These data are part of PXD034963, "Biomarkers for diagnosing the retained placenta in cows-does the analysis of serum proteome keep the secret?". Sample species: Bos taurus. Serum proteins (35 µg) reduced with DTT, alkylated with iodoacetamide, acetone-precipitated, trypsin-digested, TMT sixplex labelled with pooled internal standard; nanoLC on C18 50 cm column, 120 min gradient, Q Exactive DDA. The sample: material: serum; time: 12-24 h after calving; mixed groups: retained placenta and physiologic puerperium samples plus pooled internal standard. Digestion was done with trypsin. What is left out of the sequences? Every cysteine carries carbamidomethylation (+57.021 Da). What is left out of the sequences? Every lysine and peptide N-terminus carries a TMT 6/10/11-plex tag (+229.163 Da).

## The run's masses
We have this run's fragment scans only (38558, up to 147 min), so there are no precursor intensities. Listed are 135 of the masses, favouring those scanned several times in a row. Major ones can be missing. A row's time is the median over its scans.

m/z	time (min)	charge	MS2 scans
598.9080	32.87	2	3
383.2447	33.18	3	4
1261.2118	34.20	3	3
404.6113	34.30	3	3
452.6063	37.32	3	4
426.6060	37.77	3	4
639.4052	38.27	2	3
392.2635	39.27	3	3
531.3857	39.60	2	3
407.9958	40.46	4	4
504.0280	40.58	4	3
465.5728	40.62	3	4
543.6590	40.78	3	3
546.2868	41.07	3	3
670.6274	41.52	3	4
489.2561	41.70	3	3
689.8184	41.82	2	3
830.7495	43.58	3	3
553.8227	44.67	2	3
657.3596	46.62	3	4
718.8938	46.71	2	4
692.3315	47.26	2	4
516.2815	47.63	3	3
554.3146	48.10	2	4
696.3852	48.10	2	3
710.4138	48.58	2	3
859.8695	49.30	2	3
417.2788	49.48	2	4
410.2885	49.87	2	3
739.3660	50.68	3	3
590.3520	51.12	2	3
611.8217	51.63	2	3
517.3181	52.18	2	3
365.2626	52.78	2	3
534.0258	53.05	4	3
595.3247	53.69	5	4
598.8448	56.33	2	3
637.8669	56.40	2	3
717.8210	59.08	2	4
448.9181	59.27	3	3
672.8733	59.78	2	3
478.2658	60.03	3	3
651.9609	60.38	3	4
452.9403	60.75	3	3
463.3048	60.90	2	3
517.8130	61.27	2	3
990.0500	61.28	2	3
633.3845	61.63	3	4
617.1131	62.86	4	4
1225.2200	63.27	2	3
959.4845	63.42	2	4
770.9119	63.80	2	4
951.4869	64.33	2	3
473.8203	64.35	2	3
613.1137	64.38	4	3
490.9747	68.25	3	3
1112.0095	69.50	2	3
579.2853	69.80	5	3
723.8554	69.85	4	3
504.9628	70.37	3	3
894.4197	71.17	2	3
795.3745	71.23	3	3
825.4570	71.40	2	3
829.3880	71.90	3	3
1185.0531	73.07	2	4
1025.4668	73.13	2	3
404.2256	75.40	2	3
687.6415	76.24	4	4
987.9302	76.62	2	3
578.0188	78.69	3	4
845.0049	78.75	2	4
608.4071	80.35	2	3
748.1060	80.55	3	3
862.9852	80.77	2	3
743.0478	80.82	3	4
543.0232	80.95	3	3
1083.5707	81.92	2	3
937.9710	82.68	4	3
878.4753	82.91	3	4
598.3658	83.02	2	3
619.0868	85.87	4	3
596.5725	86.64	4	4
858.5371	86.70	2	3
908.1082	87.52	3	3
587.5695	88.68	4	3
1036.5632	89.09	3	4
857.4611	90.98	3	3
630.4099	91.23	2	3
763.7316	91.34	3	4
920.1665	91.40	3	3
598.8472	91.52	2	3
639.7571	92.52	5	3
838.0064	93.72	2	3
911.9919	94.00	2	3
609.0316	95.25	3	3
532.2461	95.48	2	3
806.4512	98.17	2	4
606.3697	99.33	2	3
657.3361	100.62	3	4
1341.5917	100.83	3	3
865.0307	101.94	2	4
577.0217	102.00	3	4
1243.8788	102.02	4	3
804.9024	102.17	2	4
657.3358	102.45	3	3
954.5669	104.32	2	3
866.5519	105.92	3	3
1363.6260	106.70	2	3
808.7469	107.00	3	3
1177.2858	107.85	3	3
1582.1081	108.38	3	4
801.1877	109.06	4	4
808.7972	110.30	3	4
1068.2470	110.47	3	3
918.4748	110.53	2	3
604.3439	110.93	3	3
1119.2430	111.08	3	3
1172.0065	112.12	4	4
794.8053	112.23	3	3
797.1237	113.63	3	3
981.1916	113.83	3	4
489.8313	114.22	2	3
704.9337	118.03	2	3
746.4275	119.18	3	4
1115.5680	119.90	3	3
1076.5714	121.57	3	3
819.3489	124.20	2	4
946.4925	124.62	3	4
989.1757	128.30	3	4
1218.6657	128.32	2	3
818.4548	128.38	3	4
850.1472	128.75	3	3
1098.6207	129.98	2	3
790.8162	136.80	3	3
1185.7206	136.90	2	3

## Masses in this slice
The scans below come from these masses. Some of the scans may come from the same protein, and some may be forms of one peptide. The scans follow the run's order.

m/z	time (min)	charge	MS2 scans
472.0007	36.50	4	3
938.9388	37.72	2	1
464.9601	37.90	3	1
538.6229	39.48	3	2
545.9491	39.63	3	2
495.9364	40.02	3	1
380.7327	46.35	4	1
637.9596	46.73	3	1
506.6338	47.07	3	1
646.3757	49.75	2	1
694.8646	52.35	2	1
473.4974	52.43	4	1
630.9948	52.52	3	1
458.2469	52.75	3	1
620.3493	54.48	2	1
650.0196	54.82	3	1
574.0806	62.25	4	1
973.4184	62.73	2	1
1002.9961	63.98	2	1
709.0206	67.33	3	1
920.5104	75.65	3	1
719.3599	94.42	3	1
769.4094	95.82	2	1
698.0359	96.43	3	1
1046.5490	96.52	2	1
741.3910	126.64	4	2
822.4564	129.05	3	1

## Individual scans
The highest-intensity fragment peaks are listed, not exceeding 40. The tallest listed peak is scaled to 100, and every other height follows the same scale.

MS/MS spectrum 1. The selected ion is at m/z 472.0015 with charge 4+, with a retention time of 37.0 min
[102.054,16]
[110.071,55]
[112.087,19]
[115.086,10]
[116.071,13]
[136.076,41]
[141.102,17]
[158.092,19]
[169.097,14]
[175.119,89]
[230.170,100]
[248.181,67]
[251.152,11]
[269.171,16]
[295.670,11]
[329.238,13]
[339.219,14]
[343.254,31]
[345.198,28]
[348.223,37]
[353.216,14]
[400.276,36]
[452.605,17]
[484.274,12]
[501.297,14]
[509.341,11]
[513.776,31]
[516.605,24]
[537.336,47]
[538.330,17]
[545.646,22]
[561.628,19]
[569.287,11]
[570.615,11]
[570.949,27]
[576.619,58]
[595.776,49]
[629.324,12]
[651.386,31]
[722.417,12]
Peaks accounted for:
175.119  y1
348.223  y3 2+
513.776  y6 2+
345.198  b1
501.297  b2
251.152  b2 2+
595.776  b8 2+
516.605  b9 3+
158.092  y1-NH3
569.287  y7-H2O 2+
484.274  b2-NH3
102.054  imm(E)
112.087  imm(R-NH3)
136.076  imm(Y)
230.170  intact tag
Top candidate: N(deam)RQTESEDKYR
Probability: 0.99

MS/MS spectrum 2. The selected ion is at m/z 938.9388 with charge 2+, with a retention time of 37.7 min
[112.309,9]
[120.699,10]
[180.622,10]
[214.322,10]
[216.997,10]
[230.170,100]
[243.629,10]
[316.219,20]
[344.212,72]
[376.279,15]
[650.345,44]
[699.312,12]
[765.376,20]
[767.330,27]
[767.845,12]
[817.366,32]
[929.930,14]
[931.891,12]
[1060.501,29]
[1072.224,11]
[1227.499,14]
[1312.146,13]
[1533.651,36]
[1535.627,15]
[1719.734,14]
Peaks accounted for:
376.279  y1
650.345  y3
765.376  y4
1060.501  y7
1533.651  y11
767.330  y11 2+
344.212  b1
817.366  b5
316.219  a1
929.930  precursor-H2O 2+
230.170  intact tag
Top candidate: NPCTDGTHDCNK
Probability: 0.90

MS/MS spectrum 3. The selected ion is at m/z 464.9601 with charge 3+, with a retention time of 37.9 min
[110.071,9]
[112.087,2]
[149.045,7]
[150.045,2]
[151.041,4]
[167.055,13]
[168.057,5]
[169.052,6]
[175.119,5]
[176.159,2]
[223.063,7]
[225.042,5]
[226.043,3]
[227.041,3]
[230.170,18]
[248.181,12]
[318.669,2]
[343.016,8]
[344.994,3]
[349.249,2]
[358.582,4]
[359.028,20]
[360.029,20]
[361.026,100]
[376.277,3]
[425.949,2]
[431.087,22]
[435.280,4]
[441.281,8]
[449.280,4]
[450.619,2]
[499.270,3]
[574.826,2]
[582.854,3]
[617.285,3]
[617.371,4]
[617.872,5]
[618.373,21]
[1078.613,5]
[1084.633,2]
Peaks accounted for: no assignments
Top candidate: no peptide assigned

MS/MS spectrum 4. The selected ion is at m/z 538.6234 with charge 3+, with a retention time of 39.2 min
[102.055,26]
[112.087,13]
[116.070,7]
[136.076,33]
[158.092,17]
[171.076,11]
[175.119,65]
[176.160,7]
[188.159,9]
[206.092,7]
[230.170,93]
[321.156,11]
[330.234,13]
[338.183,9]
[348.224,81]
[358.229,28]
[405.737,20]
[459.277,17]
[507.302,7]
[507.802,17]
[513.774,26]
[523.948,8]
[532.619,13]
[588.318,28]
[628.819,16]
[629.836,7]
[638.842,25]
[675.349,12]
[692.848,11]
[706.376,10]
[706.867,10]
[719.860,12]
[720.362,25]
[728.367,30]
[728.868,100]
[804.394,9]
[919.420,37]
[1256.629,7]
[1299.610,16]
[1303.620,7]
Relative to scan 1, this peptide measures about 271.13 Da lighter. Recurring here: scan 1's y1, y3 2+ and y6 2+.
Peaks accounted for:
175.119  y1
338.183  y2
348.224  y3 2+
405.737  y4 2+
513.774  y6 2+
1256.629  y8
628.819  y8 2+
358.229  b1
459.277  b2
588.318  b3
675.349  b4
804.394  b5
919.420  b6
638.842  b7 2+
158.092  y1-NH3
321.156  y2-NH3
629.836  b7-H2O 2+
330.234  a1
532.619  precursor-H2O 3+
102.055  imm(E)
112.087  imm(R-NH3)
136.076  imm(Y)
230.170  intact tag
Top candidate: QTESEDKYR
Probability: 0.99

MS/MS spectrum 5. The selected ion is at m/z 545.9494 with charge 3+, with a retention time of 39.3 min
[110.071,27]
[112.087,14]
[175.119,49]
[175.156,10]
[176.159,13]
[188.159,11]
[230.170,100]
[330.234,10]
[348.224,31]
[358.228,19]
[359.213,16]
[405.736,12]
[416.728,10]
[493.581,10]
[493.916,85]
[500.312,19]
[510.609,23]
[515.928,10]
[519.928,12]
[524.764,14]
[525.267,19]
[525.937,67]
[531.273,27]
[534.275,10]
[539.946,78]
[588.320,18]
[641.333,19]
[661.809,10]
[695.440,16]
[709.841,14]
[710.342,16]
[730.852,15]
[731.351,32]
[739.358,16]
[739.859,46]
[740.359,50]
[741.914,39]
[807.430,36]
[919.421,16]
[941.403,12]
Compared with scan 4, this peptide measures about 21.98 Da heavier. The peaks in common include scan 4's b1, b3, y1 and y3 2+. Moved by the same mass, divided by the ion's charge: scan 4's b6 to 941.403, y4 2+ to 416.728, y6 2+ to 524.764.
Peaks accounted for:
175.119  y1
695.440  y3
348.224  y3 2+
416.728  y4 2+
524.764  y6 2+
358.228  b1
588.320  b3
941.403  b6
330.234  a1
539.946  precursor-H2O 3+
112.087  imm(R-NH3)
230.170  intact tag
Top candidate: QTESEDKYR plus a sodium ion in place of a proton (+21.982 Da), site not determined
Probability: 0.90

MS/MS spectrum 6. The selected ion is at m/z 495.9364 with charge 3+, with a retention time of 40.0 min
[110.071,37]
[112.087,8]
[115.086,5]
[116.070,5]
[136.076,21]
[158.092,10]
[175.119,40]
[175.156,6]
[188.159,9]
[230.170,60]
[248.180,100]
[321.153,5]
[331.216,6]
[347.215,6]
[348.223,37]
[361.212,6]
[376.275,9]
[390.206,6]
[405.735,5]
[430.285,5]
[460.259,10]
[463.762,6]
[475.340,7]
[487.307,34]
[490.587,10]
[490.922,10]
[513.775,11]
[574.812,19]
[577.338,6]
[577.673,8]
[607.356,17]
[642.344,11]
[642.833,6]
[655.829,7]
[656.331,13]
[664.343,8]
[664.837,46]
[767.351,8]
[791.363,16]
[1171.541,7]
Against scan 4, this peptide measures about 128.06 Da lighter. Shared peaks include that scan's y1, y3 2+, y4 2+ and y6 2+. Shifted by that mass, divided by the ion's charge: scan 4's b2 to 331.216 (b1 here), b3 to 460.259 (b2 here), b6 to 791.363 (b5 here), b7 2+ to 574.812 (b6 2+ here).
Peaks accounted for:
175.119  y1
348.223  y3 2+
405.735  y4 2+
513.775  y6 2+
331.216  b1
460.259  b2
791.363  b5
574.812  b6 2+
158.092  y1-NH3
321.153  y2-NH3
112.087  imm(R-NH3)
136.076  imm(Y)
230.170  intact tag
Top candidate: TESEDKYR
Probability: 0.99

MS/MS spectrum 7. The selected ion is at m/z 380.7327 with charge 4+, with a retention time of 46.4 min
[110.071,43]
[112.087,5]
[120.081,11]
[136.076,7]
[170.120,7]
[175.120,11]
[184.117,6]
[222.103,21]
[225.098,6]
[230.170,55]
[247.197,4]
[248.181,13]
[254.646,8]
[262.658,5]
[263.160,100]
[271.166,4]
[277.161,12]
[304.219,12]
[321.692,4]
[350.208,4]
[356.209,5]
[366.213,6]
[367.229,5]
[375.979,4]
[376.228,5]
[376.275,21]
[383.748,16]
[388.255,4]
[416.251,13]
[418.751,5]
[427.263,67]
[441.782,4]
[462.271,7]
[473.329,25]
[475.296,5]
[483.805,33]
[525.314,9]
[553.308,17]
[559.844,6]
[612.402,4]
Peaks accounted for:
376.275  y1
473.329  y2
383.748  y4 2+
427.263  y5 2+
483.805  y6 2+
416.251  b1
553.308  b2
277.161  b2 2+
612.402  y3-NH3
418.751  y5-NH3 2+
475.296  y6-NH3 2+
388.255  a1
525.314  a2
375.979  precursor-H2O 4+
376.228  precursor-NH3 4+
225.098  internal SH
110.071  imm(H)
112.087  imm(R-NH3)
230.170  intact tag
Top candidate: WHLSHRPK selected as M+1
Probability: 0.99

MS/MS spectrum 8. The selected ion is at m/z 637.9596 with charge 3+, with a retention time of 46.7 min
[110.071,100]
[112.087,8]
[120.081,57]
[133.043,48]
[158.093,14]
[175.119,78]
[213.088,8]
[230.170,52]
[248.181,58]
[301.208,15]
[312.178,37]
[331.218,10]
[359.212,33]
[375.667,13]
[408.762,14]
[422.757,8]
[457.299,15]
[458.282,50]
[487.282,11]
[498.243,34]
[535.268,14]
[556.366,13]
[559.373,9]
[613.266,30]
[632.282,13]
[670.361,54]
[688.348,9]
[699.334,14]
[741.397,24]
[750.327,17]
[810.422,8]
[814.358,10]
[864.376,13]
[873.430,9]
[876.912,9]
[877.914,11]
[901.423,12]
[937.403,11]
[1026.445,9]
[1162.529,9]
Peaks accounted for:
175.119  y1
312.178  y2
498.243  y4
613.266  y5
750.327  y6
375.667  y6 2+
864.376  y7
359.212  b1
458.282  b2
670.361  b4
741.397  b5
901.423  b6
1162.529  b8
158.093  y1-NH3
331.218  a1
873.430  a6
632.282  precursor-NH3 3+
213.088  internal PD
110.071  imm(H)
112.087  imm(R-NH3)
120.081  imm(F)
133.043  imm(C(cam))
230.170  intact tag
Top candidate: EVPDACFNHN(deam)GEHR
Probability: 0.99

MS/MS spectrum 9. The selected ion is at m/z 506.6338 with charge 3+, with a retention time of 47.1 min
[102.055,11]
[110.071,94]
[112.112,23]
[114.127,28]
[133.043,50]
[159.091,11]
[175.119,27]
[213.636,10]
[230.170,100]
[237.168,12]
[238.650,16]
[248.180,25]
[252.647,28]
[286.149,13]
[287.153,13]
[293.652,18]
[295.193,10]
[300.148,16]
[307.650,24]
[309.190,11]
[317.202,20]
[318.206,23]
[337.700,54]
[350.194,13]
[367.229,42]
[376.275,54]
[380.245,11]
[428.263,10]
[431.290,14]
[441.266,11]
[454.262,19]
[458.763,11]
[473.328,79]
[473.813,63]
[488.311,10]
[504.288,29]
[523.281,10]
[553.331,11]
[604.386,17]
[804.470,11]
Peaks accounted for:
376.275  y1
473.328  y2
237.168  y2 2+
367.229  b1
504.288  b2
252.647  b2 2+
309.190  b3 2+
337.700  b4 2+
458.763  b6 2+
523.281  b7 2+
102.055  imm(E)
110.071  imm(H)
230.170  intact tag
Top candidate: HHLGLEEPK
Probability: 0.99

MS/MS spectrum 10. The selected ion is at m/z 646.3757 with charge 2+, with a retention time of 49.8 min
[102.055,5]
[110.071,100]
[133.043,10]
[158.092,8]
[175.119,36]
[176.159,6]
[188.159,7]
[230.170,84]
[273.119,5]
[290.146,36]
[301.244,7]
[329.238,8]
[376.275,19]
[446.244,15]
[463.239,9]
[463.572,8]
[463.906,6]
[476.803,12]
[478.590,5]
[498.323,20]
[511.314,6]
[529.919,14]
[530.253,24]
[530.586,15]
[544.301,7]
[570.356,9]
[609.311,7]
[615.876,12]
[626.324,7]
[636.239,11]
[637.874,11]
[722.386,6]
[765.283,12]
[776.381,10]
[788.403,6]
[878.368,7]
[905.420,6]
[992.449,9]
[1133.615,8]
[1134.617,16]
Peaks accounted for:
376.275  y1
570.356  y3
446.244  b2
609.311  b3
722.386  b4
110.071  imm(H)
230.170  intact tag
Top candidate: TDYIGHK
Probability: 0.95

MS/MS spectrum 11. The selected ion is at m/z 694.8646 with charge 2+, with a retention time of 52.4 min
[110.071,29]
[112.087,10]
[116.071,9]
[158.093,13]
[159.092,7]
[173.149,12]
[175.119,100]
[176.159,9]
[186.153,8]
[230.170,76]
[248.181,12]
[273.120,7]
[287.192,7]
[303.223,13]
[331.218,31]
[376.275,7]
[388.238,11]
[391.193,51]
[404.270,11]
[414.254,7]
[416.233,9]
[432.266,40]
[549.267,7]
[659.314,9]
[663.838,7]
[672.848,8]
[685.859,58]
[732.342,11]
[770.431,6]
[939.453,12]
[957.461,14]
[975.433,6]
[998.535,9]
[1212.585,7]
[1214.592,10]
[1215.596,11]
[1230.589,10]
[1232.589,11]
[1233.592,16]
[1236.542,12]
Peaks accounted for:
175.119  y1
391.193  y3
957.461  y8
331.218  b1
432.266  b2
770.431  b5
998.535  b7
158.093  y1-NH3
273.120  y2-NH3
939.453  y8-H2O
414.254  b2-H2O
303.223  a1
404.270  a2
685.859  precursor-H2O 2+
112.087  imm(R-NH3)
230.170  intact tag
Top candidate: TTP(ox)PQLDTDR
Probability: 0.35
Other candidates: TTPP(ox)QLDTDR (0.35)

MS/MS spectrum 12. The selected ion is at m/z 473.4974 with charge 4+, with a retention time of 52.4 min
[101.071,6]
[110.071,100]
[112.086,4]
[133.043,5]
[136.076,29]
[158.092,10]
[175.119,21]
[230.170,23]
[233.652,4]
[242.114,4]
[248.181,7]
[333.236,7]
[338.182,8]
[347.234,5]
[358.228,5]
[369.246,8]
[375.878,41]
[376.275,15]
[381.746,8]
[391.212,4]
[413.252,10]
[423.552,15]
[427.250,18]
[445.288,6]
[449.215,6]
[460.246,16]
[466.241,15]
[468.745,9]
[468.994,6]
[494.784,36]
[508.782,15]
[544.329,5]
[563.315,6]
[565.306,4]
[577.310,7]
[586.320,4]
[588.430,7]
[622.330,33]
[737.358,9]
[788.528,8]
Peaks accounted for:
175.119  y1
338.182  y2
466.241  y3
565.306  y4
622.330  y5
737.358  y6
347.234  b4 2+
427.250  b5 2+
508.782  b6 2+
577.310  b7 2+
423.552  b8 3+
158.092  y1-NH3
449.215  y3-NH3
233.652  b2-NH3 2+
468.745  precursor-H2O 4+
468.994  precursor-NH3 4+
101.071  imm(Q)
110.071  imm(H)
112.086  imm(R-NH3)
133.043  imm(C(cam))
136.076  imm(Y)
230.170  intact tag
Top candidate: RPPLCYHN(deam)GVQYR selected as M+1
Probability: 0.90

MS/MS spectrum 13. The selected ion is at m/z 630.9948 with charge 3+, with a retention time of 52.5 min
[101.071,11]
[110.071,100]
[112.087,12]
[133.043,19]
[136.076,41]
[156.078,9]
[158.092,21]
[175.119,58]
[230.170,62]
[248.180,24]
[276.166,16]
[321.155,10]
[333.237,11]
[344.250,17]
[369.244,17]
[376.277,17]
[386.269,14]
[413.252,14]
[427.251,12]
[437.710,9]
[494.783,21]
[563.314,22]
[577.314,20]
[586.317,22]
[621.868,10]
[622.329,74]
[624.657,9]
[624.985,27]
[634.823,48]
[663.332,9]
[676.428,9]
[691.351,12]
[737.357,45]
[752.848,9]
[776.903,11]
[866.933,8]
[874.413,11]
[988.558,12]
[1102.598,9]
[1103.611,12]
Peaks accounted for:
175.119  y1
622.329  y5
737.357  y6
874.413  y7
437.710  y7 2+
752.848  y12 2+
386.269  b1
427.251  b5 2+
577.314  b7 2+
634.823  b8 2+
663.332  b9 2+
776.903  b11 2+
158.092  y1-NH3
321.155  y2-NH3
676.428  b4-NH3
624.657  precursor-H2O 3+
624.985  precursor-NH3 3+
101.071  imm(Q)
110.071  imm(H)
112.087  imm(R-NH3)
133.043  imm(C(cam))
136.076  imm(Y)
230.170  intact tag
Top candidate: RPPLCYHN(deam)GVQYR selected as M+1
Probability: 0.55

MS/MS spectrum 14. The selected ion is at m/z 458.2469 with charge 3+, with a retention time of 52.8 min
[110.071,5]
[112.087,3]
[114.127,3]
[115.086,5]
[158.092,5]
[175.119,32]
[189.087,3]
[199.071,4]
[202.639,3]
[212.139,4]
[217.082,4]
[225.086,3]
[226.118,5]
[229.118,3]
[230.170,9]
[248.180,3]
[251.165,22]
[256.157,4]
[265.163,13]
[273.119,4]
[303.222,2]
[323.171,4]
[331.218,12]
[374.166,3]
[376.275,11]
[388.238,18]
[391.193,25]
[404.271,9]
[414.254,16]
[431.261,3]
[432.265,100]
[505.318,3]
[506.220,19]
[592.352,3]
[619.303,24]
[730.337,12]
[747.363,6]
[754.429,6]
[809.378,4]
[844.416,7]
Peaks accounted for:
175.119  y1
391.193  y3
506.220  y4
619.303  y5
747.363  y6
844.416  y7
331.218  b1
432.265  b2
754.429  b5
158.092  y1-NH3
273.119  y2-NH3
374.166  y3-NH3
730.337  y6-NH3
414.254  b2-H2O
303.222  a1
404.271  a2
189.087  internal DT-CO
199.071  internal DT-H2O
217.082  internal DT
226.118  internal PQ
229.118  internal LD
323.171  internal PPQ
112.087  imm(R-NH3)
230.170  intact tag
Top candidate: TTPPQLDTDR
Probability: 0.99

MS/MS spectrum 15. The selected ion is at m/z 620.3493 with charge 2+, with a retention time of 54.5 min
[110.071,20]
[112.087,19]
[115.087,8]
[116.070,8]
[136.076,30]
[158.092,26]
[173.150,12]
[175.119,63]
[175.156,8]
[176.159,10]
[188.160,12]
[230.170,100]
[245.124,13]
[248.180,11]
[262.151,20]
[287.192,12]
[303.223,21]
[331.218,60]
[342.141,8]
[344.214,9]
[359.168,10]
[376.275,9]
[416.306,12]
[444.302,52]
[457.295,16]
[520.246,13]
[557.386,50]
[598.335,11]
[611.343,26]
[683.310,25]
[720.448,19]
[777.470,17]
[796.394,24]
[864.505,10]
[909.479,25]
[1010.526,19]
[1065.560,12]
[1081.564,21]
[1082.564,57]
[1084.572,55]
Peaks accounted for:
175.119  y1
262.151  y2
520.246  y5
683.310  y6
796.394  y7
909.479  y8
331.218  b1
444.302  b2
557.386  b3
720.448  b4
864.505  b6
158.092  y1-NH3
245.124  y2-NH3
359.168  y3-NH3
303.223  a1
416.306  a2
611.343  precursor-H2O 2+
112.087  imm(R-NH3)
136.076  imm(Y)
230.170  intact tag
Top candidate: TIIYSGNSR
Probability: 0.90

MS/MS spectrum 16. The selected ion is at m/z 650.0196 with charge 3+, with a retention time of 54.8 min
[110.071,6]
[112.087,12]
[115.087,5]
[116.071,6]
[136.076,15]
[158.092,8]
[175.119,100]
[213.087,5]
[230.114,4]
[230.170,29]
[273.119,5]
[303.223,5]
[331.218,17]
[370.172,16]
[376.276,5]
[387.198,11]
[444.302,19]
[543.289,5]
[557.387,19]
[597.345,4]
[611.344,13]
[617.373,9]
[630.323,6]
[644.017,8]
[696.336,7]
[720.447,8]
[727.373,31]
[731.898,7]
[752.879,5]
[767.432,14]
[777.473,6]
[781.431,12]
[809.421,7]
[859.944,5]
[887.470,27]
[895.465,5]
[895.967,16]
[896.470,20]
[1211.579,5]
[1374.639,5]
Peaks accounted for:
175.119  y1
387.198  y3
543.289  y5
630.323  y6
727.373  y7
696.336  y13 2+
752.879  y14 2+
809.421  y15 2+
331.218  b1
444.302  b2
557.387  b3
720.447  b4
777.473  b5
611.344  b9 2+
731.898  b12 2+
781.431  b13 2+
887.470  b15 2+
158.092  y1-NH3
273.119  y2-NH3
370.172  y3-NH3
1211.579  y12-NH3
1374.639  y13-NH3
303.223  a1
644.017  precursor-H2O 3+
213.087  internal PD
112.087  imm(R-NH3)
136.076  imm(Y)
230.170  intact tag
Top candidate: TIIYGSSNRPSGVPDR
Probability: 0.95

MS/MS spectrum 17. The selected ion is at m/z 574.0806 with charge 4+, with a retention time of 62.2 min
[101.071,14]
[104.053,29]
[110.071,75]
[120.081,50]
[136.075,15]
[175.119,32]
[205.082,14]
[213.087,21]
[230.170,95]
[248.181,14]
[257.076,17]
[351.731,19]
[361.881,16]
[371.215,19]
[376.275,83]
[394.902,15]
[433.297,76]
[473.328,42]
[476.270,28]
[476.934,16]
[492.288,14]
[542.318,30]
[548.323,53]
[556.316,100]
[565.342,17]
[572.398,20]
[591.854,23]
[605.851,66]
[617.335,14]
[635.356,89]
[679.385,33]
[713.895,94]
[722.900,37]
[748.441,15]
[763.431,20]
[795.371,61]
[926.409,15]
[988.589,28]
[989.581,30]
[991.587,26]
Peaks accounted for:
376.275  y1
433.297  y2
548.323  y3
635.356  y4
748.441  y5
351.731  b2 2+
492.288  b5 2+
556.316  b6 2+
371.215  b6 3+
605.851  b7 2+
679.385  b8 2+
722.900  b9 2+
713.895  b9-H2O 2+
763.431  b10-H2O 2+
101.071  imm(Q)
110.071  imm(H)
120.081  imm(F)
230.170  intact tag
Top candidate: KDHSGQVFSVISN(deam)GK selected as M+2
Probability: 0.90

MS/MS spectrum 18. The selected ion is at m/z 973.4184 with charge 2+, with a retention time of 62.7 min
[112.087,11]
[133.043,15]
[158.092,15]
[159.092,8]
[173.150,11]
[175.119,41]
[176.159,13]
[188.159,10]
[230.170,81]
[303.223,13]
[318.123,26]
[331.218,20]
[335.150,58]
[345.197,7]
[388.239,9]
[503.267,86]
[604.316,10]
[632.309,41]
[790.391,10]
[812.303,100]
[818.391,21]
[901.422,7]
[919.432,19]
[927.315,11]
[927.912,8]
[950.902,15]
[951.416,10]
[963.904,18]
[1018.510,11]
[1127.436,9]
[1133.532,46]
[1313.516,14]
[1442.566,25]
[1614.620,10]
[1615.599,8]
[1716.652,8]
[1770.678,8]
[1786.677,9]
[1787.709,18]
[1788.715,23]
Peaks accounted for:
175.119  y1
335.150  y2
812.303  y6
1127.436  y9
1313.516  y10
1442.566  y11
1614.620  y13
331.218  b1
388.239  b2
503.267  b3
632.309  b4
818.391  b5
919.432  b6
1018.510  b7
1133.532  b8
158.092  y1-NH3
318.123  y2-NH3
901.422  b6-H2O
303.223  a1
604.316  a4
790.391  a5
963.904  precursor-H2O 2+
112.087  imm(R-NH3)
133.043  imm(C(cam))
159.092  imm(W)
230.170  intact tag
Top candidate: TGDEWTVDSCTECR selected as M+1
Probability: 0.99

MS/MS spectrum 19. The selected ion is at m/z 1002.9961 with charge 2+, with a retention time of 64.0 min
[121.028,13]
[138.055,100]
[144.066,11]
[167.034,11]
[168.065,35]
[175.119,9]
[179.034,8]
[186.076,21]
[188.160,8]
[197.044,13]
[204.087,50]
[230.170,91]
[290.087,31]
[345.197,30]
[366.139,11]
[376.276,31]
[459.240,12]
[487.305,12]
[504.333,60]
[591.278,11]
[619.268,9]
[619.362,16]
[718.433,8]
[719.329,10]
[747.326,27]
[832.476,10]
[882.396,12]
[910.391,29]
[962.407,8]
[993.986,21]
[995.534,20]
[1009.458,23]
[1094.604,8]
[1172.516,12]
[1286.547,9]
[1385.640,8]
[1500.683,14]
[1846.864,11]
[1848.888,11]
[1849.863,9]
Peaks accounted for:
376.276  y1
504.333  y2
619.362  y3
718.433  y4
832.476  y5
995.534  y6
1094.604  y7
345.197  b1
459.240  b2
619.268  b3
747.326  b4
910.391  b5
1009.458  b6
1172.516  b7
1286.547  b8
1385.640  b9
1500.683  b10
487.305  y2-NH3
591.278  a3
882.396  a5
993.986  precursor-NH3 2+
230.170  intact tag
Top candidate: DNCQYVYNVDQK selected as M+1
Probability: 0.99

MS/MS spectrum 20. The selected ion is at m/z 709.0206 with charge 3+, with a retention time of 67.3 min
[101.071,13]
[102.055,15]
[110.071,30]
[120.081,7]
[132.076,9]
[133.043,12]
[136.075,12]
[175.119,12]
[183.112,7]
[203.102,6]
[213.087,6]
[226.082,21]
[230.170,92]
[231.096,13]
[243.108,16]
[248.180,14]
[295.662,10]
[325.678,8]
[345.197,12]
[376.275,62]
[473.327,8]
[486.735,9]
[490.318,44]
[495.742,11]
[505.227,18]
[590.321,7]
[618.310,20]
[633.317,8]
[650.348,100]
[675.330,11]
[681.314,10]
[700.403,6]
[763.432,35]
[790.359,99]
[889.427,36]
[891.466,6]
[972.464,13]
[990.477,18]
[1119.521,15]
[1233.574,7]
Peaks accounted for:
376.275  y1
490.318  y2
650.348  y3
325.678  y3 2+
763.432  y4
345.197  b1
505.227  b2
618.310  b3
675.330  b4
790.359  b5
889.427  b6
990.477  b7
1119.521  b8
633.317  y3-NH3
972.464  b7-H2O
590.321  a3
203.102  internal TE-CO
213.087  internal TE-H2O
231.096  internal TE
243.108  internal NQ
101.071  imm(Q)
102.055  imm(E)
133.043  imm(C(cam))
230.170  intact tag
Top candidate: DCIGDVTENQICNK selected as M+1
Probability: 0.99

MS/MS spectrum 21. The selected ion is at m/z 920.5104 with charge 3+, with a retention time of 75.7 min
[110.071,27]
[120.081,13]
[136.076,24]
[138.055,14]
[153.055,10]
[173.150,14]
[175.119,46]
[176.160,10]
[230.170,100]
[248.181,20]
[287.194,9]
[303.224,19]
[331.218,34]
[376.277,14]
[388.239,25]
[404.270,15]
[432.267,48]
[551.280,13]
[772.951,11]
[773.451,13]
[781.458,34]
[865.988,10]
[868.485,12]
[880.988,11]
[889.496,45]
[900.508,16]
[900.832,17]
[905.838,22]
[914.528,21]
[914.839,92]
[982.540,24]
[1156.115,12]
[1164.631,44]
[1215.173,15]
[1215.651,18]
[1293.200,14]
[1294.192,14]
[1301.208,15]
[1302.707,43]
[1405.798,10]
Relative to scan 14, the neutral mass is about 1386.79 Da heavier. Shared peaks include scan 14's b1, b2 and y1.
Peaks accounted for:
175.119  y1
1405.798  y9
781.458  y10 2+
889.496  y12 2+
1164.631  y17 2+
331.218  b1
432.267  b2
982.540  b7
1293.200  b18 2+
772.951  y10-NH3 2+
880.988  y12-NH3 2+
1156.115  y17-NH3 2+
303.224  a1
404.270  a2
914.839  precursor-NH3 3+
551.280  internal PPQLD
120.081  imm(F)
136.076  imm(Y)
230.170  intact tag
773.451  y10-NH3 2+ iso1
Top candidate: TTPPQLDTDRSYFLYSKLR
Probability: 0.90

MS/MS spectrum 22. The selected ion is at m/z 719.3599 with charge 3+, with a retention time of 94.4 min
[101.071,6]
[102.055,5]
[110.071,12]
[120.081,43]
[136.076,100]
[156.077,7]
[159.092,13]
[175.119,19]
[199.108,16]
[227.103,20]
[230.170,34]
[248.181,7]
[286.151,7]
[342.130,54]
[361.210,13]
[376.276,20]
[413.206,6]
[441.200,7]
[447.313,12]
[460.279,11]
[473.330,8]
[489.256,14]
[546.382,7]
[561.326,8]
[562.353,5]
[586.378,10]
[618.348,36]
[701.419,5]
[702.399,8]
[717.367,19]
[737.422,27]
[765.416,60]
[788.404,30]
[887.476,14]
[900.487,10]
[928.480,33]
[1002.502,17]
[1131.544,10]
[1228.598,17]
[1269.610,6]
Peaks accounted for:
175.119  y1
489.256  y3
717.367  y5
788.404  y6
887.476  y7
1002.502  y8
1131.544  y9
1228.598  y10
361.210  b1
460.279  b2
561.326  b3
618.348  b4
765.416  b5
928.480  b6
1269.610  b9
286.151  y2-NH3
737.422  a5
900.487  a6
199.108  internal PE-CO
227.103  internal PE
342.130  internal PED
441.200  internal PEDV
101.071  imm(Q)
102.055  imm(E)
120.081  imm(F)
136.076  imm(Y)
159.092  imm(W)
230.170  intact tag
Top candidate: MVTGFYPEDVAVEWQR
Probability: 0.99

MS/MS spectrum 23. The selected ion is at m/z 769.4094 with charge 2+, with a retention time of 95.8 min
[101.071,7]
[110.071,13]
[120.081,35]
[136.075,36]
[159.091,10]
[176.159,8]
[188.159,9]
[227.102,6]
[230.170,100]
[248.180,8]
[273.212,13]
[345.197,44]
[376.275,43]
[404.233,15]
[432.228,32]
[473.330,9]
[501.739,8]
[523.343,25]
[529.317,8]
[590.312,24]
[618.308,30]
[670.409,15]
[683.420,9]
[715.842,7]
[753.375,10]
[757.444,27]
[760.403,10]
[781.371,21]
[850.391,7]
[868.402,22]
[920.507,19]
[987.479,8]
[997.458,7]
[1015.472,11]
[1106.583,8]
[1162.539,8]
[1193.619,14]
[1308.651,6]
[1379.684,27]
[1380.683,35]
Peaks accounted for:
376.275  y1
523.343  y2
670.409  y3
757.444  y4
920.507  y5
1106.583  y6
1193.619  y7
345.197  b1
432.228  b2
618.308  b3
781.371  b4
868.402  b5
1015.472  b6
1162.539  b7
850.391  b5-H2O
997.458  b6-H2O
404.233  a2
590.312  a3
753.375  a4
987.479  a6
760.403  precursor-H2O 2+
120.081  imm(F)
136.075  imm(Y)
159.091  imm(W)
230.170  intact tag
Top candidate: DSWYSFFK
Probability: 0.99

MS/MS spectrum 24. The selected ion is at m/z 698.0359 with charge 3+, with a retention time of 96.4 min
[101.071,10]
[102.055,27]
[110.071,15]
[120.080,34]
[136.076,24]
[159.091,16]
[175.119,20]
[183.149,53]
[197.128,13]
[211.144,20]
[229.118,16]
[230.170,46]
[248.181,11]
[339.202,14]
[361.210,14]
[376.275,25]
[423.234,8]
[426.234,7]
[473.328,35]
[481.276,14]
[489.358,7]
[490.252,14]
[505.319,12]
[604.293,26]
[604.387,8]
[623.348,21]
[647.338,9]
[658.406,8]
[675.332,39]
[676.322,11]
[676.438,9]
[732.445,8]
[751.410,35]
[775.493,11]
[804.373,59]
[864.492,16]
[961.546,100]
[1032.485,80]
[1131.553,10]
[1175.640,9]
Peaks accounted for:
175.119  y1
423.234  y3
623.348  y5
751.410  y6
864.492  y7
961.546  y8
481.276  y8 2+
1175.640  y10
361.210  b1
490.252  b2
604.293  b3
675.332  b4
804.373  b5
1032.485  b7
1131.553  b8
647.338  a4
183.149  internal PI-CO
197.128  internal VP
211.144  internal PI
229.118  internal LD
339.202  internal PIQ
426.234  internal PIQS
101.071  imm(Q)
102.055  imm(E)
120.080  imm(F)
230.170  intact tag
Top candidate: MENAELDVPIQSIFTR
Probability: 0.99

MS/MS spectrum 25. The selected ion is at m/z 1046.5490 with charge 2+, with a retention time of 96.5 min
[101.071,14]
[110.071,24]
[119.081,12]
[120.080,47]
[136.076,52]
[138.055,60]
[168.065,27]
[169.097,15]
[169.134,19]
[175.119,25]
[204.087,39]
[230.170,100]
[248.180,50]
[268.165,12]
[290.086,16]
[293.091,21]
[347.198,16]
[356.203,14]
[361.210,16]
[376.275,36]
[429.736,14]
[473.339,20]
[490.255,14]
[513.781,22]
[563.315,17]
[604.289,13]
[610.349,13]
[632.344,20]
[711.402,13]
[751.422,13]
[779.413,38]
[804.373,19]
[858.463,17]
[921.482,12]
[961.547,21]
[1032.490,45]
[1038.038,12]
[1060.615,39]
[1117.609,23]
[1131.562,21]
Same neutral mass as scan 24, at another charge and at about the same time. The peaks in common include scan 24's b2, b3, b5, b7, b8, y1, y6 and y8.
Peaks accounted for:
175.119  y1
751.422  y6
961.547  y8
1060.615  y9
361.210  b1
490.255  b2
604.289  b3
804.373  b5
1032.490  b7
1131.562  b8
1038.038  precursor-NH3 2+
101.071  imm(Q)
120.080  imm(F)
230.170  intact tag
Top candidate: MENAELDVPIQSIFTR
Probability: 0.99

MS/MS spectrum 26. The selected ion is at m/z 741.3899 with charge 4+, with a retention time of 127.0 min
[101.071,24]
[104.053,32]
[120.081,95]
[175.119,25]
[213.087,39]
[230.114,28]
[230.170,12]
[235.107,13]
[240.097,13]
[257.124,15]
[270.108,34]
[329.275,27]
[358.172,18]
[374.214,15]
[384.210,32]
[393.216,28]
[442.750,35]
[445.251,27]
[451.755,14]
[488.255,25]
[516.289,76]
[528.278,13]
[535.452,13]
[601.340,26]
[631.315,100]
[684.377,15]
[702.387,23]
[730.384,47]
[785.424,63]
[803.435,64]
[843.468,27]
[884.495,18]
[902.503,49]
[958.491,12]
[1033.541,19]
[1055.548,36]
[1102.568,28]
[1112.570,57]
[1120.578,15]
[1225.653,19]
Peaks accounted for:
175.119  y1
374.214  y3
445.251  y4
516.289  y5
631.315  y6
730.384  y7
843.468  y8
958.491  y9
1055.548  y10
528.278  y10 2+
1112.570  y11
1225.653  y12
488.255  b2
601.340  b3
702.387  b4
803.435  b5
902.503  b6
1033.541  b7
1120.578  b8
684.377  b4-H2O
785.424  b5-H2O
884.495  b6-H2O
1102.568  b8-H2O
213.087  internal PD
230.114  internal TQ
235.107  internal SF
257.124  internal QQ
270.108  internal GPD
358.172  internal TQQ
101.071  imm(Q)
104.053  imm(M)
120.081  imm(F)
230.170  intact tag
Top candidate: EELTTVMSFLTQQLGPDLVDAAQAR
Probability: 0.90

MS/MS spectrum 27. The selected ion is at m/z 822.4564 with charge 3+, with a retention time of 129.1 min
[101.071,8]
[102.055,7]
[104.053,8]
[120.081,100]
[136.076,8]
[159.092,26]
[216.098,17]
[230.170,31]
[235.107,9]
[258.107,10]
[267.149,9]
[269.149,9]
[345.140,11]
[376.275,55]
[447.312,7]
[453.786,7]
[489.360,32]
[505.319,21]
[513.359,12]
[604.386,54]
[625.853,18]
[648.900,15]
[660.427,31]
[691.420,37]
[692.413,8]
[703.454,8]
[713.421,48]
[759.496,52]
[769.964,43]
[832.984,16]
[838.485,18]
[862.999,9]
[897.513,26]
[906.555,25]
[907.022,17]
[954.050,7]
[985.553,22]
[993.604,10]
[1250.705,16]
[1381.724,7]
Peaks accounted for:
376.275  y1
489.360  y2
604.386  y3
691.420  y4
838.485  y5
985.553  y6
513.359  b3
660.427  b4
759.496  b5
906.555  b6
993.604  b7
1250.705  b9
1381.724  b10
216.098  internal SQ
235.107  internal FS
258.107  internal QE
345.140  internal SQE
101.071  imm(Q)
102.055  imm(E)
104.053  imm(M)
120.081  imm(F)
230.170  intact tag
Top candidate: LGLFVFSQEMVFFSDLK
Probability: 0.99

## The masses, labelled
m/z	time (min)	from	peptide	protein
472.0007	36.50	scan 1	N(deam)RQTESEDKYR	Ig-like domain-containing protein (A0AAA9T0J6)
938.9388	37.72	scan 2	NPCTDGTHDCNK	THBS1
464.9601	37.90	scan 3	no label	-
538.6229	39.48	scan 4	QTESEDKYR	Ig-like domain-containing protein (A0AAA9T0J6)
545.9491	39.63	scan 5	QTESEDKYR + a sodium ion in place of a proton (+21.982 Da) (site open)	Ig-like domain-containing protein (A0AAA9T0J6)
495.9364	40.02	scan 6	TESEDKYR	Ig-like domain-containing protein (A0AAA9T0J6)
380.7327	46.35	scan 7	WHLSHRPK selected as M+1	THBS1
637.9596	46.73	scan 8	EVPDACFNHN(deam)GEHR	THBS1
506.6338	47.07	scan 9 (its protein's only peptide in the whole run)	HHLGLEEPK	IGFBP2 (rests on one peptide)
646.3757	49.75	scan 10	TDYIGHK	THBS1
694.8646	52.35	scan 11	TTP(ox)PQLDTDR (only a guess)	Ig-like domain-containing protein (A0AAA9T0J6), if the peptide is right
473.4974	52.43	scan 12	RPPLCYHN(deam)GVQYR selected as M+1	THBS1
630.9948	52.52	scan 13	RPPLCYHN(deam)GVQYR selected as M+1 (uncertain)	THBS1, if the peptide is right
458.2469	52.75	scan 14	TTPPQLDTDR	Ig-like domain-containing protein (A0AAA9T0J6)
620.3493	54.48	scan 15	TIIYSGNSR	-
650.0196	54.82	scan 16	TIIYGSSNRPSGVPDR	Ig lamda chain variable region (A0A6B9SBM1)
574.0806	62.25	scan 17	KDHSGQVFSVISN(deam)GK selected as M+2	THBS1
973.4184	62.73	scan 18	TGDEWTVDSCTECR selected as M+1	THBS1
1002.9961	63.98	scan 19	DNCQYVYNVDQK selected as M+1	THBS1
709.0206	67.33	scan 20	DCIGDVTENQICNK selected as M+1	a variant or close relative of THBS1
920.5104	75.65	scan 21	TTPPQLDTDRSYFLYSKLR	Ig-like domain-containing protein (A0AAA9T0J6)
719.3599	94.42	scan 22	MVTGFYPEDVAVEWQR	Ig-like domain-containing protein (A0AAA9T0J6)
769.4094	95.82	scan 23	DSWYSFFK	SAA4
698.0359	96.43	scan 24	MENAELDVPIQSIFTR	THBS1
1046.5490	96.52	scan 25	MENAELDVPIQSIFTR	THBS1
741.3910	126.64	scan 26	EELTTVMSFLTQQLGPDLVDAAQAR	-
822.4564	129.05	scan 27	LGLFVFSQEMVFFSDLK	THBS1

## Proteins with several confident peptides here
- Scans 1, 4, 5, 6, 14, 21 and 22: 6 peptides of Ig-like domain-containing protein (A0AAA9T0J6). These scans cover residues 213-258 of its 364 residues. Scan 11 may belong here too.
- Scans 2, 7, 8, 10, 12, 17, 18, 19, 20, 24, 25 and 27: 11 peptides of Thrombospondin-1 (THBS1, Q28178) or of its close relatives. Scan 13 may belong here too.